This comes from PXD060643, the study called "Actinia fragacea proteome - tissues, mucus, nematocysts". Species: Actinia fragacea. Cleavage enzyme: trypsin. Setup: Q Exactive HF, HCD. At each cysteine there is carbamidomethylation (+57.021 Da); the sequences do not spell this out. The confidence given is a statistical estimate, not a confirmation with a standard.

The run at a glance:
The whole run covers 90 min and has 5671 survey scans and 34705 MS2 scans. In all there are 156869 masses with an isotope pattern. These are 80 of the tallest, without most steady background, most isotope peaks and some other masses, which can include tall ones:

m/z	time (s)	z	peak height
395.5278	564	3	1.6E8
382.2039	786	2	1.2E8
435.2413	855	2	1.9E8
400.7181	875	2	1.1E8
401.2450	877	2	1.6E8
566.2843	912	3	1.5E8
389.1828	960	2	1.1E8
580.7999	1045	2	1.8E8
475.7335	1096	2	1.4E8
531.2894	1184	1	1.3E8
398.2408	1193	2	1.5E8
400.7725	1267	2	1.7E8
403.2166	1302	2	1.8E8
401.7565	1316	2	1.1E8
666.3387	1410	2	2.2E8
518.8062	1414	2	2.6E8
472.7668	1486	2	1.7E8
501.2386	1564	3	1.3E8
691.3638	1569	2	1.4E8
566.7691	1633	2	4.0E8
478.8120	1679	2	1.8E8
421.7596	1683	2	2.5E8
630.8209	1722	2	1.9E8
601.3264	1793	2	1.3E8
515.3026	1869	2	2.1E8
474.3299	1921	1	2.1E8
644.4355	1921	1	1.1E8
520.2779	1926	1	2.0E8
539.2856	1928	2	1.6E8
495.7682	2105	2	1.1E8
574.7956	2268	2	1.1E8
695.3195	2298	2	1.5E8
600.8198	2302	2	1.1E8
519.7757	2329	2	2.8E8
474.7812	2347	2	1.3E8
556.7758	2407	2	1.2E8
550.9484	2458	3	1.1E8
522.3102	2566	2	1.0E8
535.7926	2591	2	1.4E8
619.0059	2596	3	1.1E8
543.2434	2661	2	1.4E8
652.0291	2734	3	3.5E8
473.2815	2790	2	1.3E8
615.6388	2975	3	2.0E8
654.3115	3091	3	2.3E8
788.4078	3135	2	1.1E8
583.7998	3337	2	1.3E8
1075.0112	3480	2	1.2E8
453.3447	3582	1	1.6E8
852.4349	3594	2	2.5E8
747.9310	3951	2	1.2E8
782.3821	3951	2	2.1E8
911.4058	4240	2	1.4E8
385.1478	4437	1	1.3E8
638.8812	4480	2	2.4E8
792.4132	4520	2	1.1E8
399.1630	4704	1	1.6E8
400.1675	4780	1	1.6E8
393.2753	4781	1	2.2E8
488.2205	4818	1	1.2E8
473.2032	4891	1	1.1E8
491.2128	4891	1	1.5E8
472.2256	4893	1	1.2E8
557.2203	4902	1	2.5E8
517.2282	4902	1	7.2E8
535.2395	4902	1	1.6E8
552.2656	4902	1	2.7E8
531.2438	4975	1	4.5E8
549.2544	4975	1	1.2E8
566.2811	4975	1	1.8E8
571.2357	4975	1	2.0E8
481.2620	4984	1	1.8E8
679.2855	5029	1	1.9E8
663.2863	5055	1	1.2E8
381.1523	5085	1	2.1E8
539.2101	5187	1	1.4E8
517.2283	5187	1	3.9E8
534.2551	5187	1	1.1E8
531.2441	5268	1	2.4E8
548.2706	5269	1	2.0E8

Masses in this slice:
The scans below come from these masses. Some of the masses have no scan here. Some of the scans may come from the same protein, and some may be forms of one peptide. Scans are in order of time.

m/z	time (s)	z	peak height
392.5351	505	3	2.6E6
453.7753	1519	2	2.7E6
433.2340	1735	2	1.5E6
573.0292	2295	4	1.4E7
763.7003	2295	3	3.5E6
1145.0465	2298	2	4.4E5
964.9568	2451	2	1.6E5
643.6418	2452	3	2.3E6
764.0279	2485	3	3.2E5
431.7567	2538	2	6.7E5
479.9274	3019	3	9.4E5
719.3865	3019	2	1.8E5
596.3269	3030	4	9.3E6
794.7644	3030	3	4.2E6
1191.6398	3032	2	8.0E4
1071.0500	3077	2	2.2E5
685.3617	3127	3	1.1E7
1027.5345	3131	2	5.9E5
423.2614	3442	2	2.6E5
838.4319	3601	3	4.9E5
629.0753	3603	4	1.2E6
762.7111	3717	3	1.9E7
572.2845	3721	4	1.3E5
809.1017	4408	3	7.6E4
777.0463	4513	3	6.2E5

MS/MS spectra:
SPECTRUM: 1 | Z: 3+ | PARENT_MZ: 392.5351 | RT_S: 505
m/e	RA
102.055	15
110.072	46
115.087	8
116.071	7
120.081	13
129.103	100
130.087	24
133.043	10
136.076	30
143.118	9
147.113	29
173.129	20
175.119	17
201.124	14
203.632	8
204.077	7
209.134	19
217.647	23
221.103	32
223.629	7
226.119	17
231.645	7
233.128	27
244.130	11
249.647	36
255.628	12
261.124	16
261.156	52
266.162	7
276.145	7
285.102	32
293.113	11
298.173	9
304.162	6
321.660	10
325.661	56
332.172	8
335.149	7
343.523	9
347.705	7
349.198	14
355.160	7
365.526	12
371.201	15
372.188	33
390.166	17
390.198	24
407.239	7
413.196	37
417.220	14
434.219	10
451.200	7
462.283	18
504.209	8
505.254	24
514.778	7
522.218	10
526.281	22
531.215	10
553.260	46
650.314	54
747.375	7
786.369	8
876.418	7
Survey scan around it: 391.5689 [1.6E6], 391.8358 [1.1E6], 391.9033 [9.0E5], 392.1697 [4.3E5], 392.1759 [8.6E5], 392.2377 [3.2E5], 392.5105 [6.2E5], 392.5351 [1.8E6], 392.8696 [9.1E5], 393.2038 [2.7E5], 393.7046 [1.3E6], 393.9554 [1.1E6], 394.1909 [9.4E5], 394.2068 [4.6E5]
Annotated peaks: y1 +K 147.11; y2 +N 261.16; y3 +E 390.20; y4 +Y 553.26; y5 +P 650.31; y5++ 325.66; y8++ +HKI 514.78; y8+++ 343.52; b2 +M(ox)H 285.10; b3 +K 413.20; b4 +I 526.28; y1-H2O 129.10; y1-NH3 130.09; y2-NH3 244.13; y3-H2O 372.19; b2-CH4SO 221.10; b3-CH4SO 349.20; b4-CH4SO 462.28; parent-CH4SO+++ 371.20; internal PY-CO 233.13; internal PY 261.12; internal HK 266.16; internal YE 293.11; internal PYE 390.17; internal PYEN 504.21; imm. E 102.06; imm. H 110.07; imm. Y 136.08
Proposed peptide: M(ox)HKIPYENK [99%]
Source protein: Failed axon connections homolog (LOC116292858, A0A6P8HM51, Actinia tenebrosa)

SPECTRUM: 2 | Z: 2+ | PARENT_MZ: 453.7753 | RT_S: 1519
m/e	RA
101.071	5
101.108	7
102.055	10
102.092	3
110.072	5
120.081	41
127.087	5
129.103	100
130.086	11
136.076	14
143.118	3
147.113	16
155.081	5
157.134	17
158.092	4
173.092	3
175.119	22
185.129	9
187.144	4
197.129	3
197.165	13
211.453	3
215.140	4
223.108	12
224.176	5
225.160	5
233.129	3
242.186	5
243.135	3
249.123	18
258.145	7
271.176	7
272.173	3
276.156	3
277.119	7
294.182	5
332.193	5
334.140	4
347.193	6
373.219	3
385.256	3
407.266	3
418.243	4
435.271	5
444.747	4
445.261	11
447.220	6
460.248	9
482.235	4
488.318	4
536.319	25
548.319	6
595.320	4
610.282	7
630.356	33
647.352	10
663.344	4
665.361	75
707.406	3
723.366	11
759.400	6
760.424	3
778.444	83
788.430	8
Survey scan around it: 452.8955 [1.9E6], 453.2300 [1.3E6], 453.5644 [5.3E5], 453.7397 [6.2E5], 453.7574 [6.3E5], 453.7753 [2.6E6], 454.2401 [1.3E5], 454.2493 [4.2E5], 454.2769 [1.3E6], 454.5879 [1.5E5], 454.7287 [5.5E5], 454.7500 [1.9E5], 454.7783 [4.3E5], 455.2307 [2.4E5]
Annotated peaks: y1 +R 175.12; y3 +FL 435.27; y4 +T 536.32; y5 +E 665.36; y6 +L 778.44; b2 +KL 242.19; y1-NH3 158.09; y2-NH3 271.18; y3-NH3 418.24; y5-H2O 647.35; b2-H2O 224.18; b2-NH3 225.16; a1 101.11; parent-NH3++ 445.26; internal LE-CO 215.14; internal LE 243.14; internal TF 249.12; imm. E 102.06; imm. F 120.08
Proposed peptide: KLETFLR [99%]
Source protein: Failed axon connections homolog (LOC116292858, A0A6P8HM51, Actinia tenebrosa)

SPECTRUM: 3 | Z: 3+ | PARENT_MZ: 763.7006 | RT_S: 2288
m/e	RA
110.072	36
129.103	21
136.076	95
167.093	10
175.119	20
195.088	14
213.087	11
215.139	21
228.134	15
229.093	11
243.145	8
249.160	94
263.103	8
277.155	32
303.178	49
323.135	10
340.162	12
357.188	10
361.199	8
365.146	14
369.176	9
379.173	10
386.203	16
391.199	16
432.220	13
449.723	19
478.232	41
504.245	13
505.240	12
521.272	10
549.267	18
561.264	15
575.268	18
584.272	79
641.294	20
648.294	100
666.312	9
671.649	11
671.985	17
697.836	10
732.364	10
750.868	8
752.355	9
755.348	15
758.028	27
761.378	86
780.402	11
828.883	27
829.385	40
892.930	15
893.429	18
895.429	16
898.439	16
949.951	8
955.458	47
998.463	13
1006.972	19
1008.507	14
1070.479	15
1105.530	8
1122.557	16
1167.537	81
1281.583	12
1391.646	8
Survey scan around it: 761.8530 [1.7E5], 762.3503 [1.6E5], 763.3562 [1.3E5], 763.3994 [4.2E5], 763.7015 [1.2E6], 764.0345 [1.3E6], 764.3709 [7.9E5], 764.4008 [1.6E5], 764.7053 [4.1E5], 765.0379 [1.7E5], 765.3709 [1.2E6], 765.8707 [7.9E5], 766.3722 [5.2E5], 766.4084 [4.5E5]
Annotated peaks: y1 +R 175.12; y2 +Q 303.18; y3 +E 432.22; y4 +E 561.26; y5 +S 648.29; y6 +L 761.38; y7 +H 898.44; y7++ 449.72; y8 +G 955.46; y8++ 478.23; y9 +D 1070.48; y10 +P 1167.54; y10++ 584.27; y11 +N 1281.58; y11++ 641.29; y12++ +L 697.84; y13++ +D 755.35; y14++ +F 828.88; y15++ +K 892.93; y16++ +N 949.95; y17++ +N 1006.97; y17+++ 671.65; b2 +YL 277.16; b3 +N 391.20; b4 +N 505.24; b6 +KF 780.40; b7 +D 895.43; b8 +L 1008.51; b9 +N 1122.56; b12 +PDG 1391.65; y10-H2O++ 575.27; y17-NH3++ 998.46; b9-NH3 1105.53; a2 249.16; parent-NH3+++ 758.03; internal GH-CO 167.09; internal GH 195.09; internal PD 213.09; internal LN 228.13; internal NN 229.09; internal NK 243.15; internal FD 263.10; internal NNK 357.19; imm. H 110.07; imm. Y 136.08; y17+++ 13C 671.99; y14++ 13C 829.39; y15++ 13C 893.43
Proposed peptide: YLNNKFDLNPDGHLSEEQR [99%]
Source protein: Failed axon connections homolog (LOC116292858, A0A6P8HM51, Actinia tenebrosa)

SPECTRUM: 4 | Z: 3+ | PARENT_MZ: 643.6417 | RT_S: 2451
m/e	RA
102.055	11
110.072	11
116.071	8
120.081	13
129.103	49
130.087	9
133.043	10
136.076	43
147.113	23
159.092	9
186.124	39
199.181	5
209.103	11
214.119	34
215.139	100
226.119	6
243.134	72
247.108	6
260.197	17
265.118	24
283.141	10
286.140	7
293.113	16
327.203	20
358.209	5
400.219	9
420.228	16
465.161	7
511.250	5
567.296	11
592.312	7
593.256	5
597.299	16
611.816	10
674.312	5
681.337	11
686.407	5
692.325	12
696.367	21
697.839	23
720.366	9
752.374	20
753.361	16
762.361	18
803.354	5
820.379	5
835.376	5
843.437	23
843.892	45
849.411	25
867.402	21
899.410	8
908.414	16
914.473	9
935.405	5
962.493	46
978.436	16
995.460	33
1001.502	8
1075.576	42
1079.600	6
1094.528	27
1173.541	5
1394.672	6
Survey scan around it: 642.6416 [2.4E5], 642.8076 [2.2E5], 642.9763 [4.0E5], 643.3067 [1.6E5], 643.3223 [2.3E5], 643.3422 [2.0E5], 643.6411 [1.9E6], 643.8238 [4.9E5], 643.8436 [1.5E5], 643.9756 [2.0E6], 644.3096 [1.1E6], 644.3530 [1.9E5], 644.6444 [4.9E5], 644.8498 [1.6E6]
Annotated peaks: y1 +K 147.11; y2 +I 260.20; y3 +C 420.23; y4 +F 567.30; y5 +N 681.34; y6 +A 752.37; y7 +D 867.40; y8 +Q 995.46; y9 +V 1094.53; y10++ +K 611.82; y12 +GD 1394.67; y12++ 697.84; y13++ +E 762.36; y14++ +Y 843.89; y15++ +E 908.41; b2 +IE 243.13; b7 835.38; y1-H2O 129.10; y1-NH3 130.09; y8-NH3 978.44; y13-H2O++ 753.36; y15-H2O++ 899.41; a2 215.14; internal EY-CO 265.12; internal EY 293.11; internal GDKV 400.22; internal YEGD 465.16; imm. E 102.06; imm. F 120.08; imm. C(cam) 133.04; imm. Y 136.08
Proposed peptide: IEYEGDKVQDANFCIK [99%]
Source protein: Failed axon connections homolog (LOC116292858, A0A6P8HM51, Actinia tenebrosa)

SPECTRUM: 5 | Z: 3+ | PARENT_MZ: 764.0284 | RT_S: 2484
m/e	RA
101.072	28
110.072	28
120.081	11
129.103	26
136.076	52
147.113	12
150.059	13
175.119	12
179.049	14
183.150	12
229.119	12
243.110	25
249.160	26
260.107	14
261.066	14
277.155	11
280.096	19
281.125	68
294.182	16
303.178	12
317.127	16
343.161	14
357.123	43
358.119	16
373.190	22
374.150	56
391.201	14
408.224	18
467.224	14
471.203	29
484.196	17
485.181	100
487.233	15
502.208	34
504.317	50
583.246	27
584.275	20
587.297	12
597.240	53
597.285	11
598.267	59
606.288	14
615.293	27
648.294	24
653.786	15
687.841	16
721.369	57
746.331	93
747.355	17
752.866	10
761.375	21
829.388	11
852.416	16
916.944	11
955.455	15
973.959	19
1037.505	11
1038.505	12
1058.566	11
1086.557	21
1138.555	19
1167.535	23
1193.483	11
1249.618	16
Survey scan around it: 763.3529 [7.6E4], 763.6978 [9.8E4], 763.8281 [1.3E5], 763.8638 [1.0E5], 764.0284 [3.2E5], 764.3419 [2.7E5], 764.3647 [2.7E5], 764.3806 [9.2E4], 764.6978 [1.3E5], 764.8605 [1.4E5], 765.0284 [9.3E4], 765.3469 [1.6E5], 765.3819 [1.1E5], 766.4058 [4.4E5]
Relative to scan 3, the neutral mass is about 0.98 Da heavier. Shared peaks include that scan's b3, y1, y2, y5, y6, y8, y10 and y10++. Moved by the same mass, divided by the ion's charge: scan 3's y14++ to 829.39.
Annotated peaks: y1 +R 175.12; y2 +Q 303.18; y5 +SEE 648.29; y6 +L 761.38; y8 +GH 955.46; y10 +PD 1167.54; y10++ 584.28; y14++ 829.39; b2 +YL 277.16; b3 +N 391.20; b3-H2O 373.19; b4-H2O 487.23; a2 249.16; internal HLSE 467.22; imm. Q 101.07; imm. H 110.07; imm. F 120.08; imm. Y 136.08
Proposed peptide: YLNNKFDLN(deam)PDGHLSEEQR [80%]; alternatively YLNN(deam)KFDLNPDGHLSEEQR [10%]; alternatively YLN(deam)NKFDLNPDGHLSEEQR [5%]
The site of the modification is ambiguous.
Source protein: Failed axon connections homolog (LOC116292858, A0A6P8HM51, Actinia tenebrosa)

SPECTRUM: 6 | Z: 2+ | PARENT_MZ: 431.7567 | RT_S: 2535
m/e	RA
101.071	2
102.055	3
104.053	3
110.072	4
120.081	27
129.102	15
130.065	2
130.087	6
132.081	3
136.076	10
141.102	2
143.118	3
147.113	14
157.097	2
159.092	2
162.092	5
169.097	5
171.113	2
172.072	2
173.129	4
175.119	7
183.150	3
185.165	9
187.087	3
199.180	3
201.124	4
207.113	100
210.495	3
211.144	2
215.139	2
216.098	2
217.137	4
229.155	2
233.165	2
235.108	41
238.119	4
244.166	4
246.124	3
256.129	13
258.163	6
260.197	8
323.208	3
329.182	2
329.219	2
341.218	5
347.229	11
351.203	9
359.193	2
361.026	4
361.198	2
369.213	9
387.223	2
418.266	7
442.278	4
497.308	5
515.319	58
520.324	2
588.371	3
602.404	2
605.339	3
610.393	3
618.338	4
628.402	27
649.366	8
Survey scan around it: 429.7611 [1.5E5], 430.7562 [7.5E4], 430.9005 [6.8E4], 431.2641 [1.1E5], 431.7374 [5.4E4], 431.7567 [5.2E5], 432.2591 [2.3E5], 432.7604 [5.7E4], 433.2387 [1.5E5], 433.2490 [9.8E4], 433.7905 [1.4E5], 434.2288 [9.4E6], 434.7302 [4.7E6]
Annotated peaks: y1 +K 147.11; y2 +L 260.20; y3 +S 347.23; y4 +A 418.27; y5 +P 515.32; y5++ 258.16; y6 +L 628.40; b2 +SF 235.11; y1-H2O 129.10; y1-NH3 130.09; y3-H2O 329.22; y4-NH3++ 201.12; y5-H2O 497.31; y6-H2O 610.39; a2 207.11; internal PA-CO 141.10; internal PA 169.10; internal LP-CO 183.15; internal LP 211.14; internal PAS-H2O 238.12; internal PAS 256.13; internal LPAS 369.21; imm. F 120.08
Proposed peptide: SFLPASLK [99%]
Source protein: Failed axon connections homolog (LOC116292858, A0A6P8HM51, Actinia tenebrosa)

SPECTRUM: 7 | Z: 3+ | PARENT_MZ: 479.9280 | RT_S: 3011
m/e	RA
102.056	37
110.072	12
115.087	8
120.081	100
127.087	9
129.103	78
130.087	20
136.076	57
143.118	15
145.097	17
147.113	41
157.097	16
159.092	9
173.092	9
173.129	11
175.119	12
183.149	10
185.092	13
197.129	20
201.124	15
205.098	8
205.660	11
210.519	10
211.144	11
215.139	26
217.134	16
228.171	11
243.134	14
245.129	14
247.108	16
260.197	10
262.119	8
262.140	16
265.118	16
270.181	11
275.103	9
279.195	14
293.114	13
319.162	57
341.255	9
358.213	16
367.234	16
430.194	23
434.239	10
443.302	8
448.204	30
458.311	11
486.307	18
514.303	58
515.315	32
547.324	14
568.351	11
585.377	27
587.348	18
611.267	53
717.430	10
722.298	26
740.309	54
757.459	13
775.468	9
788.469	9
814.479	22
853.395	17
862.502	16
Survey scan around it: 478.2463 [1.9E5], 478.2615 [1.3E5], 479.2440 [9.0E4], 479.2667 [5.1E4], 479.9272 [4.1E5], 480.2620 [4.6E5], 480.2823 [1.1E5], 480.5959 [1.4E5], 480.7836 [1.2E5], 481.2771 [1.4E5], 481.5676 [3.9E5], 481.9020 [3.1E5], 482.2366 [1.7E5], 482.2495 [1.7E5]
Annotated peaks: y1 +K 147.11; y2 +D 262.14; y3 +G 319.16; y4 +E 448.20; y5 +Y 611.27; y6 +E 740.31; y7 +I 853.40; b2 +VK 228.17; b3 +L 341.26; b5 +PF 585.38; y1-H2O 129.10; y1-NH3 130.09; y4-H2O 430.19; y6-H2O 722.30; b2-NH3 211.14; b5-NH3 568.35; internal IE-CO 215.14; internal PF-CO 217.13; internal IE 243.13; internal PF 245.13; internal EY-CO 265.12; internal EY-H2O 275.10; internal EY 293.11; internal LPF 358.21; internal KLPF 486.31; imm. E 102.06; imm. F 120.08; imm. Y 136.08
Proposed peptide: VKLPFIEYEGDK [99%]
Source protein: Failed axon connections homolog (LOC116292858, A0A6P8HM51, Actinia tenebrosa)

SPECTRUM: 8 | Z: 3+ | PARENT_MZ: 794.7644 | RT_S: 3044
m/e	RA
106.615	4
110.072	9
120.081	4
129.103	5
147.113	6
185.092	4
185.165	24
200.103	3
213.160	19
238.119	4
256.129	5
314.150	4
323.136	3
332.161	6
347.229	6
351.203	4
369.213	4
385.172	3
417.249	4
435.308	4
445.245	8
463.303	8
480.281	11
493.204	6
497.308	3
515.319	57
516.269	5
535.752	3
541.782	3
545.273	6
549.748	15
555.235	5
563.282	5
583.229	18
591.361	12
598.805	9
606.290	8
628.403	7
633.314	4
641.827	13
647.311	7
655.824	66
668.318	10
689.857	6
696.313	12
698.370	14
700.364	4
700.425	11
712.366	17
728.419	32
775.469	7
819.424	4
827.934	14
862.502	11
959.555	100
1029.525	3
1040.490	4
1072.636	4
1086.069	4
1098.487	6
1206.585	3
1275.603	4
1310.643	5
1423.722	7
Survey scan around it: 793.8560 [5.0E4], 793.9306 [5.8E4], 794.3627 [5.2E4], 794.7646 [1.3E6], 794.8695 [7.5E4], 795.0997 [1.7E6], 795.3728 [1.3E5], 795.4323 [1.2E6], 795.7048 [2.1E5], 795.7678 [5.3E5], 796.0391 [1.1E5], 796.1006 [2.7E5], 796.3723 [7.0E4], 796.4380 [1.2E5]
Compared with scan 6, the neutral mass is about 1519.77 Da heavier. The peaks in common include scan 6's y1, y3, y5 and y6.
Annotated peaks: y1 +K 147.11; y3 +SL 347.23; y5 +PA 515.32; y6 +L 628.40; y7 +F 775.47; y8 +S 862.50; y9 +P 959.56; y9++ 480.28; y10 +I 1072.64; y15++ 827.93; b2 +VI 213.16; b4 +LH 463.30; b5 +Q 591.36; b6 +H 728.42; b9++ +PPC 541.78; b10++ +N 598.81; b11 +N 1310.64; b11++ 655.82; b12 +I 1423.72; b12++ 712.37; y1-H2O 129.10; y5-H2O 497.31; y15-NH3++ 819.42; b11-NH3++ 647.31; a2 185.17; a4 435.31; a6 700.43; internal PS 185.09; internal PAS-H2O 238.12; internal PAS 256.13; internal PSF-H2O 314.15; internal PSF 332.16; internal LPAS 369.21; internal IPSF 445.25; internal LHQH 516.27; internal PPCNN 583.23; internal PPCNNI 696.31; imm. H 110.07; imm. F 120.08
Proposed peptide: VILHQHPPCNNIPSFLPASLK [99%]
Source protein: Failed axon connections homolog (LOC116292858, A0A6P8HM51, Actinia tenebrosa)

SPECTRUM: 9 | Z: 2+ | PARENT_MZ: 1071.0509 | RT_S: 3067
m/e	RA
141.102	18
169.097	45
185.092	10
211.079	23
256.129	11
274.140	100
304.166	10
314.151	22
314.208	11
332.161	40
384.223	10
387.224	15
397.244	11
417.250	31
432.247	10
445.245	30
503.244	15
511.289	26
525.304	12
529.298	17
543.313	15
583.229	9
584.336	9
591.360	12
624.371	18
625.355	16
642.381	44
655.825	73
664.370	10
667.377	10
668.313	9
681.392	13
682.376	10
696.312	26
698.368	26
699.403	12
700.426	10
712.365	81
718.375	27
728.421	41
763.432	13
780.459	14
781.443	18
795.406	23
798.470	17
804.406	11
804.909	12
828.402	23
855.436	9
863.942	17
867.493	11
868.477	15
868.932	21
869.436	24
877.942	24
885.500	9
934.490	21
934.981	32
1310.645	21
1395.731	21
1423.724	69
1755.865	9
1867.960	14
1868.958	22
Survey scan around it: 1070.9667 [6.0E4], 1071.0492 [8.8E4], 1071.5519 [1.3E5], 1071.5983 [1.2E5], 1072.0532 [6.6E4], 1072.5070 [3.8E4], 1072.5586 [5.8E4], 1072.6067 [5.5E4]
Compared with scan 8, the neutral mass is about 241.18 Da lighter. Shared peaks include scan 8's b5, b6, b11, b11++, b12 and b12++. Moved by the same mass: that scan's y5 to 274.14 (y3 here), y6 to 387.22 (y4 here), y9 to 718.38 (y7 here).
Annotated peaks: y3 +PAS 274.14; y4 +L 387.22; y7 +PSF 718.38; b5 591.36; b6 +H 728.42; b11 1310.65; b11++ 655.83; b12 +I 1423.72; b12++ 712.37; b14++ +PS 804.41; b15++ +F 877.94; b16 +L 1867.96; b16++ 934.49; y3-H2O 256.13; b14-H2O++ 795.41; b15-H2O++ 868.93; b15-NH3++ 869.44; a6 700.43; a12 1395.73; internal PA-CO 141.10; internal PA 169.10; internal PS 185.09; internal PSF-H2O 314.15; internal PSF 332.16; internal IPSF 445.25; internal PPCNN 583.23; internal PPCNNI 696.31; b14++ 13C 804.91; b16 13C 1868.96
Proposed peptide: VILHQHPPCNNIPSFLPAS [90%]
Source protein: Failed axon connections homolog (LOC116292858, A0A6P8HM51, Actinia tenebrosa)

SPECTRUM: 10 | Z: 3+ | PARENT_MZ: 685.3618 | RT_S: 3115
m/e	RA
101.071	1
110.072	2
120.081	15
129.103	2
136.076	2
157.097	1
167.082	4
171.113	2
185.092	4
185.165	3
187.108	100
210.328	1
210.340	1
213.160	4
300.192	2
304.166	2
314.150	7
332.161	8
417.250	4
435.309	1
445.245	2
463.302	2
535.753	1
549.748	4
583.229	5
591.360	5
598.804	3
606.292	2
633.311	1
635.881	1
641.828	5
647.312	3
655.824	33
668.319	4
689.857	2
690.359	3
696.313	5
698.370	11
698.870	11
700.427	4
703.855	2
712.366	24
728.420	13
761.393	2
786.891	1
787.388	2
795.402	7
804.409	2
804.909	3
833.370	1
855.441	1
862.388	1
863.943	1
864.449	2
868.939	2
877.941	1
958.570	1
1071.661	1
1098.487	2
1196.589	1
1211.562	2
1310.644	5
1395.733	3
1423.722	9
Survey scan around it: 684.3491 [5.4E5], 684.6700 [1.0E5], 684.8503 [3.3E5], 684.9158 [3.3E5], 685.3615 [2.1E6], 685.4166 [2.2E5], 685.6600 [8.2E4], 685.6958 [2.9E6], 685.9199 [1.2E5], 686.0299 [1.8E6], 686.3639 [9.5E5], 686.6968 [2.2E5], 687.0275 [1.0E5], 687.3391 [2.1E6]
Compared with scan 9, this peptide measures about 87.02 Da lighter. The peaks in common include scan 9's b5, b6, b11, b11++, b12, b12++, b14++ and b15++. Moved by the same mass: scan 9's y4 to 300.19 (y3 here).
Annotated peaks: y2 +PA 187.11; y3 +L 300.19; b2 +VI 213.16; b4 +LH 463.30; b5 +Q 591.36; b6 +H 728.42; b10 1196.59; b10++ 598.80; b11 +N 1310.64; b11++ 655.82; b12 +I 1423.72; b12++ 712.37; b14++ +PS 804.41; b15++ +F 877.94; y14-H2O++ 787.39; b11-NH3++ 647.31; b12-NH3++ 703.86; b14-H2O++ 795.40; b15-H2O++ 868.94; a2 185.17; a4 435.31; a6 700.43; a12 1395.73; internal PS-CO 157.10; internal PS-H2O 167.08; internal PS 185.09; internal PSF-H2O 314.15; internal PSF 332.16; internal IPSF 445.25; internal PPCNN 583.23; internal PPCNNI 696.31; imm. Q 101.07; imm. H 110.07; imm. F 120.08; b14++ 13C 804.91
Proposed peptide: VILHQHPPCNNIPSFLPA [99%]
Source protein: Failed axon connections homolog (LOC116292858, A0A6P8HM51, Actinia tenebrosa)

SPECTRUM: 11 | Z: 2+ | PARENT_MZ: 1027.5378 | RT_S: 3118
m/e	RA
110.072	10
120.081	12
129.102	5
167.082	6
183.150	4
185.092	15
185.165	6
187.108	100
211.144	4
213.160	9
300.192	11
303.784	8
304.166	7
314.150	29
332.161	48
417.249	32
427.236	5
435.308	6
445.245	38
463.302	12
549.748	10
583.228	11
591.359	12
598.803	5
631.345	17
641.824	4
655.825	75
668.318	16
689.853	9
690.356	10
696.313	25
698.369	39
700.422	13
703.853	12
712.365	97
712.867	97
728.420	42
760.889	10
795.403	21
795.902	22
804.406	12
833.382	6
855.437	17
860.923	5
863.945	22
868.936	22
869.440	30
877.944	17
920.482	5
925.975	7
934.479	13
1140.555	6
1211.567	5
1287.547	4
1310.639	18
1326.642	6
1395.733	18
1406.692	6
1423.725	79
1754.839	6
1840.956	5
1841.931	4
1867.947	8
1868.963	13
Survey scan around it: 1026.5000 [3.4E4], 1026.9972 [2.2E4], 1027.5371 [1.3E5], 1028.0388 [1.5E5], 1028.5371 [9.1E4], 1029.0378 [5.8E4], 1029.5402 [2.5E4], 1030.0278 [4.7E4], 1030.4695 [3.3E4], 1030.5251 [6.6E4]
Same neutral mass as scan 10, in a different charge state and at about the same time. Recurring here: that scan's b11, b11++, b12, b12++, b14++, b15++, y2 and y3.
Annotated peaks: y2 +PA 187.11; y3 +L 300.19; y6 +PSF 631.35; y12 1326.64; b2 +VI 213.16; b4 +LH 463.30; b5 +Q 591.36; b6 +H 728.42; b10++ 598.80; b11 +N 1310.64; b11++ 655.83; b12 +I 1423.73; b12++ 712.37; b13++ +P 760.89; b14++ +S 804.41; b15++ +F 877.94; b16 +L 1867.95; b16++ 934.48; b12-NH3 1406.69; b12-NH3++ 703.85; b14-H2O++ 795.40; b14-NH3++ 795.90; b15-H2O++ 868.94; b16-NH3++ 925.98; a2 185.17; a4 435.31; a6 700.42; a12 1395.73; internal PS-H2O 167.08; internal IP-CO 183.15; internal PS 185.09; internal IP 211.14; internal PSF-H2O 314.15; internal PSF 332.16; internal IPSF 445.25; internal PPCNN 583.23; internal PPCNNI 696.31; imm. H 110.07; imm. F 120.08; b12++ 13C 712.87; b15-H2O++ 13C 869.44; b16 13C 1868.96
Proposed peptide: VILHQHPPCNNIPSFLPA [99%]
Source protein: Failed axon connections homolog (LOC116292858, A0A6P8HM51, Actinia tenebrosa)

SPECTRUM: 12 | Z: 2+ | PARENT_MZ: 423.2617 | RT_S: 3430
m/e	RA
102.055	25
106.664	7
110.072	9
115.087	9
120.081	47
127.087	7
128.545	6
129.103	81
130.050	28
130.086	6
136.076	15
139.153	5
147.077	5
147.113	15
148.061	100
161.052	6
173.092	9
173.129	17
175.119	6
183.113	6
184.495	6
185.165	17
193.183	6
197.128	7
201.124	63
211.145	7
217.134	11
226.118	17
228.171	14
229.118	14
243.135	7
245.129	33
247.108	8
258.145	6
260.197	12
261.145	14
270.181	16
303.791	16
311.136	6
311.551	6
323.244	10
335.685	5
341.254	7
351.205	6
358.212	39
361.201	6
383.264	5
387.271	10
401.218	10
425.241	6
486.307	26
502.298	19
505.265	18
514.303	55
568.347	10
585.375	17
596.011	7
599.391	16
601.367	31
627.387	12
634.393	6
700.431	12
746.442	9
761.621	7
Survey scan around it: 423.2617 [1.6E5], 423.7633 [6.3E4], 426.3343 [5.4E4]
Relative to scan 7, the neutral mass is about 592.25 Da lighter. The peaks in common include that scan's b2, b3 and b5. Shifted by that mass: scan 7's y6 to 148.06 (y1 here), y7 to 261.15 (y2 here).
Annotated peaks: y1 +E 148.06; y2 +I 261.15; y4 +PF 505.27; y6 +KL 746.44; b2 +VK 228.17; b3 +L 341.25; b5 +PF 585.38; y1-H2O 130.05; y2-H2O 243.14; b2-NH3 211.15; b3-H2O 323.24; b5-NH3 568.35; internal LPF 358.21; internal KLPF 486.31; imm. E 102.06; imm. F 120.08
Proposed peptide: VKLPFIE [95%]
Source protein: Failed axon connections homolog (LOC116292858, A0A6P8HM51, Actinia tenebrosa)

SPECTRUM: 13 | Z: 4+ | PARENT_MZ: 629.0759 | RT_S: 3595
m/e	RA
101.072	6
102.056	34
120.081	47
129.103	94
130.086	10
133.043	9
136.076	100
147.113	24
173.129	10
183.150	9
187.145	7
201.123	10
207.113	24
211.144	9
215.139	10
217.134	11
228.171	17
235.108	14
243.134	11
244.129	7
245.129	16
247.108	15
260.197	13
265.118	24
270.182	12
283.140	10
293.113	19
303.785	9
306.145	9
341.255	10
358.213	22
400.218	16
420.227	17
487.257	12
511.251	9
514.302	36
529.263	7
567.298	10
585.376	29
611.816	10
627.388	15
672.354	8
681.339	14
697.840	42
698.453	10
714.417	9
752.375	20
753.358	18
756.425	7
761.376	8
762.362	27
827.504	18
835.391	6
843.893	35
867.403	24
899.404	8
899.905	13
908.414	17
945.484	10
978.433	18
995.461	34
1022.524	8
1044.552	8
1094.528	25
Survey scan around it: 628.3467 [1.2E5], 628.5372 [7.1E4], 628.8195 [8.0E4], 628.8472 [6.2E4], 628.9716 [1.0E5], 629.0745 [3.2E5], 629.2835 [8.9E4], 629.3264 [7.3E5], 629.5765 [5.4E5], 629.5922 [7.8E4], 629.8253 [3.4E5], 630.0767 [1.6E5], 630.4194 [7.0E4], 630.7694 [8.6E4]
Relative to scan 4, this peptide measures about 584.37 Da heavier. Shared peaks include that scan's y7, y8, y9, y10++, y12++, y13++, y14++ and y15++. Shifted by that mass: scan 4's b2 to 827.50 (b7 here).
Annotated peaks: y1 +K 147.11; y2 +I 260.20; y3 +C 420.23; y4 +F 567.30; y5 +N 681.34; y6 +A 752.38; y7 +D 867.40; y8 +Q 995.46; y9 +V 1094.53; y10++ +K 611.82; y12++ +GD 697.84; y13++ +E 762.36; y14++ +Y 843.89; y15++ +E 908.41; b2 +VK 228.17; b3 +L 341.26; b5 +PF 585.38; b7 +IE 827.50; y1-H2O 129.10; y1-NH3 130.09; y8-NH3 978.43; y13-H2O++ 753.36; y15-H2O++ 899.40; y15-NH3++ 899.91; b2-NH3 211.14; internal IE-CO 215.14; internal PF-CO 217.13; internal IE 243.13; internal DK 244.13; internal PF 245.13; internal EY-CO 265.12; internal EY 293.11; internal LPF 358.21; internal GDKV 400.22; internal PFIE 487.26; imm. Q 101.07; imm. E 102.06; imm. F 120.08; imm. C(cam) 133.04; imm. Y 136.08
Proposed peptide: VKLPFIEYEGDKVQDANFCIK [99%]
Source protein: Failed axon connections homolog (LOC116292858, A0A6P8HM51, Actinia tenebrosa)

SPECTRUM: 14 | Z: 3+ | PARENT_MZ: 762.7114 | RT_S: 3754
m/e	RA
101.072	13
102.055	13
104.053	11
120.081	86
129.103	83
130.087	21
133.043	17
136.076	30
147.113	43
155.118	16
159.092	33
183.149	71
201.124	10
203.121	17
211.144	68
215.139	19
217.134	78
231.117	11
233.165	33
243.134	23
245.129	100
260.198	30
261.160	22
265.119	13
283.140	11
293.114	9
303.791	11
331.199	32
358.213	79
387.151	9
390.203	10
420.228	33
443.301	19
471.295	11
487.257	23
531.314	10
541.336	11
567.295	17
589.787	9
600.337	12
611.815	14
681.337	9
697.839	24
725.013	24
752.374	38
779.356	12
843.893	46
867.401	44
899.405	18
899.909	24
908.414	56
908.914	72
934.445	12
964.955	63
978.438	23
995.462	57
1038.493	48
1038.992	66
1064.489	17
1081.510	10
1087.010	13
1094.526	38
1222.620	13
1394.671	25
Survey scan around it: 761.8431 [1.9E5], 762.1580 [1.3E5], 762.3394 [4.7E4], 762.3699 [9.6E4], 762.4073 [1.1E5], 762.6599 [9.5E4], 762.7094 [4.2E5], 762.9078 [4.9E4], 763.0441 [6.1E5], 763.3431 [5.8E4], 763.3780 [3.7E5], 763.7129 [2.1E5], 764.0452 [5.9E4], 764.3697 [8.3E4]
Compared with scan 13, this peptide measures about 227.16 Da lighter. Recurring here: that scan's y6, y7, y8, y9, y10++, y12++, y14++ and y15++. Shifted by that mass: scan 13's b5 to 358.21 (b3 here), b7 to 600.34 (b5 here).
Annotated peaks: y1 +K 147.11; y2 +I 260.20; y3 +C 420.23; y4 +F 567.30; y5 +N 681.34; y6 +A 752.37; y7 +D 867.40; y8 +Q 995.46; y9 +V 1094.53; y10 +K 1222.62; y10++ 611.82; y12 +GD 1394.67; y12++ 697.84; y14++ +YE 843.89; y15++ +E 908.41; y16++ +I 964.96; y17++ +F 1038.49; y18++ +P 1087.01; y18+++ 725.01; b2 +LP 211.14; b3 +F 358.21; b4 +I 471.30; b5 +E 600.34; b9 1064.49; y1-H2O 129.10; y1-NH3 130.09; y8-NH3 978.44; y15-H2O++ 899.41; y15-NH3++ 899.91; a2 183.15; a4 443.30; internal IE-CO 215.14; internal PF-CO 217.13; internal FI-CO 233.17; internal IE 243.13; internal PF 245.13; internal FI 261.16; internal EY-CO 265.12; internal EY 293.11; internal FIE 390.20; internal PFIE 487.26; internal PFIEYE 779.36; imm. Q 101.07; imm. E 102.06; imm. F 120.08; imm. C(cam) 133.04; imm. Y 136.08; y15++ 13C 908.91; y17++ 13C 1038.99
Proposed peptide: LPFIEYEGDKVQDANFCIK [99%]
Source protein: Failed axon connections homolog (LOC116292858, A0A6P8HM51, Actinia tenebrosa)

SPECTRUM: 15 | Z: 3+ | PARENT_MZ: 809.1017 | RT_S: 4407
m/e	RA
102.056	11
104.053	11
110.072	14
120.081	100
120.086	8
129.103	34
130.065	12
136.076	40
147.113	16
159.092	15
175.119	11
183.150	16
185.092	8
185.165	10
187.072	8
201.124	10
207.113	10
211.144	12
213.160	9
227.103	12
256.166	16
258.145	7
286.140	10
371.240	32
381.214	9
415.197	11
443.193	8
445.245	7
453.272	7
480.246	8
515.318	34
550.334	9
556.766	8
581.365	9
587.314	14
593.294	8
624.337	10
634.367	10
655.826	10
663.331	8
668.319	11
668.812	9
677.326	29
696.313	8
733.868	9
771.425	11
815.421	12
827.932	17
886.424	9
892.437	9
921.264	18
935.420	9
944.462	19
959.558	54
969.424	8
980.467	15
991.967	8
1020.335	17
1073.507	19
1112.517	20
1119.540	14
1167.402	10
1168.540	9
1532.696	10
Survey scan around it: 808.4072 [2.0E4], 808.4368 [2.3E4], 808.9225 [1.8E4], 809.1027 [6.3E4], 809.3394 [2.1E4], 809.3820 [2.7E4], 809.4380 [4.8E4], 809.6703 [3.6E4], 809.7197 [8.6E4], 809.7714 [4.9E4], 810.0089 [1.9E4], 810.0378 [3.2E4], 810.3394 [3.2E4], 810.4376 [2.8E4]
Annotated peaks: y1 +K 147.11; y5 515.32; y9 959.56; y15++ 827.93; b2 +(carb)-VI 256.17; b5 +LHQ 634.37; b6 +H 771.43; b11++ 677.33; b12++ +I 733.87; y1-H2O 129.10; y4-NH3++ 201.12; b11-H2O++ 668.32; b11-NH3++ 668.81; internal IPSF 445.25; internal PPCNNI 696.31; imm. H 110.07; imm. F 120.08
Proposed peptide: (carb)-VILHQHPPCNNIPSFLPASLK [30%]; alternatively something else [70%]
Source protein: Failed axon connections homolog (LOC116292858, A0A6P8HM51, Actinia tenebrosa), if the peptide is right

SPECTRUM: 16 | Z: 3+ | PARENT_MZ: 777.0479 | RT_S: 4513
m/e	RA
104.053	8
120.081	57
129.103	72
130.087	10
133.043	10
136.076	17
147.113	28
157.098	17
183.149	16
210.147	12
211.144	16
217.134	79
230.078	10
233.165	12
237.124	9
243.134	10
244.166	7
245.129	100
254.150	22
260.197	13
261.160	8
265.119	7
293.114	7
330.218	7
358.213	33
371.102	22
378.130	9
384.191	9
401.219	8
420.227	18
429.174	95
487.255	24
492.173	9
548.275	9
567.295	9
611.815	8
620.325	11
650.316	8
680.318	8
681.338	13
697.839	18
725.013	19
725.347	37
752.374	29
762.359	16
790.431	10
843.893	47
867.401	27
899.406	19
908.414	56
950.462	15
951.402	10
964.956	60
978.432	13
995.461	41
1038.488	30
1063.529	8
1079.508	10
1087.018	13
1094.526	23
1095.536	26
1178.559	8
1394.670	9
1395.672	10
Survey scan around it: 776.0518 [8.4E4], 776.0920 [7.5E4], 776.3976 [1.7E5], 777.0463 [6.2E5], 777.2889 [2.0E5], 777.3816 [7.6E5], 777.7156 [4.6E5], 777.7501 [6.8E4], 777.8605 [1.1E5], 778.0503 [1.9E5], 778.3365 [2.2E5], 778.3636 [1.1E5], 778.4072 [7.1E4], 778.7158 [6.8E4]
Relative to scan 14, this peptide measures about 43.01 Da heavier. The peaks in common include that scan's y12, y12++, y14++, y15++, y16++, y17++, y18++ and y18+++. Shifted by that mass: scan 14's b2 to 254.15, b3 to 401.22.
Annotated peaks: y1 +K 147.11; y2 +I 260.20; y3 +C 420.23; y4 +F 567.30; y5 +N 681.34; y6 +A 752.37; y7 +D 867.40; y8 +Q 995.46; y9 +V 1094.53; y10++ +K 611.82; y12 +GD 1394.67; y12++ 697.84; y13++ +E 762.36; y14++ +Y 843.89; y15++ +E 908.41; y16++ +I 964.96; y17++ +F 1038.49; y18++ +P 1087.02; y18+++ 725.01; b1 +(carb)-L 157.10; b2 +P 254.15; b3 +F 401.22; y1-NH3 130.09; y8-NH3 978.43; y15-H2O++ 899.41; a1 129.10; internal PF-CO 217.13; internal FI-CO 233.17; internal IE 243.13; internal PF 245.13; internal FI 261.16; internal EY-CO 265.12; internal EY 293.11; internal PFI 358.21; internal QDAN 429.17; internal PFIE 487.26; internal PFIEY 650.32; imm. F 120.08; imm. C(cam) 133.04; imm. Y 136.08; y18+++ 13C 725.35; y9 13C 1095.54; y12 13C 1395.67
Proposed peptide: (carb)-LPFIEYEGDKVQDANFCIK [75%]; alternatively something else [25%]
Source protein: Failed axon connections homolog (LOC116292858, A0A6P8HM51, Actinia tenebrosa), if the peptide is right

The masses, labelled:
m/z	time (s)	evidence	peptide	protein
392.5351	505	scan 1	M(ox)HKIPYENK	Failed axon connections homolog (A0A6P8HM51)
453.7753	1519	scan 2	KLETFLR	Failed axon connections homolog (A0A6P8HM51)
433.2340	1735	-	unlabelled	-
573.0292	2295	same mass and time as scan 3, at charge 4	YLNNKFDLNPDGHLSEEQR	Failed axon connections homolog (A0A6P8HM51)
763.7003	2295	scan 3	YLNNKFDLNPDGHLSEEQR	Failed axon connections homolog (A0A6P8HM51)
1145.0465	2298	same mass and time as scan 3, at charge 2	YLNNKFDLNPDGHLSEEQR	Failed axon connections homolog (A0A6P8HM51)
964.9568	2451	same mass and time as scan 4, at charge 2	IEYEGDKVQDANFCIK	Failed axon connections homolog (A0A6P8HM51)
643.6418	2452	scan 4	IEYEGDKVQDANFCIK	Failed axon connections homolog (A0A6P8HM51)
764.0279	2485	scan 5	YLNNKFDLN(deam)PDGHLSEEQR (site uncertain)	Failed axon connections homolog (A0A6P8HM51)
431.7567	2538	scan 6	SFLPASLK	Failed axon connections homolog (A0A6P8HM51)
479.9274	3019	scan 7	VKLPFIEYEGDK	Failed axon connections homolog (A0A6P8HM51)
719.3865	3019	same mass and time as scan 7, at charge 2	VKLPFIEYEGDK	Failed axon connections homolog (A0A6P8HM51)
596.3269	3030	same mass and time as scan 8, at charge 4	VILHQHPPCNNIPSFLPASLK	Failed axon connections homolog (A0A6P8HM51)
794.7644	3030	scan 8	VILHQHPPCNNIPSFLPASLK	Failed axon connections homolog (A0A6P8HM51)
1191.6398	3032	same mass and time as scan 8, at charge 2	VILHQHPPCNNIPSFLPASLK	Failed axon connections homolog (A0A6P8HM51)
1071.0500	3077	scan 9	VILHQHPPCNNIPSFLPAS	Failed axon connections homolog (A0A6P8HM51)
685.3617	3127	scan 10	VILHQHPPCNNIPSFLPA	Failed axon connections homolog (A0A6P8HM51)
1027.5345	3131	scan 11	VILHQHPPCNNIPSFLPA	Failed axon connections homolog (A0A6P8HM51)
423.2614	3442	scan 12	VKLPFIE	Failed axon connections homolog (A0A6P8HM51)
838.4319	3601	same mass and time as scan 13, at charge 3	VKLPFIEYEGDKVQDANFCIK	Failed axon connections homolog (A0A6P8HM51)
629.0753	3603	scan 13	VKLPFIEYEGDKVQDANFCIK	Failed axon connections homolog (A0A6P8HM51)
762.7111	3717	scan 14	LPFIEYEGDKVQDANFCIK	Failed axon connections homolog (A0A6P8HM51)
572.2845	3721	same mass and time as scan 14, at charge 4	LPFIEYEGDKVQDANFCIK	Failed axon connections homolog (A0A6P8HM51)
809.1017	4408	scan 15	(carb)-VILHQHPPCNNIPSFLPASLK (only a guess)	Failed axon connections homolog (A0A6P8HM51), if the peptide is right
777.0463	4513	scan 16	(carb)-LPFIEYEGDKVQDANFCIK (uncertain)	Failed axon connections homolog (A0A6P8HM51), if the peptide is right

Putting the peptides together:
- Scans 1, 2, 3, 4, 5, 6, 7, 8, 9, 10, 11, 12, 13 and 14: 12 peptides of Failed axon connections homolog (LOC116292858, A0A6P8HM51, Actinia tenebrosa). These scans cover residues 66-101 and 111-150 of its 402 residues. Scans 15 and 16 may belong here too.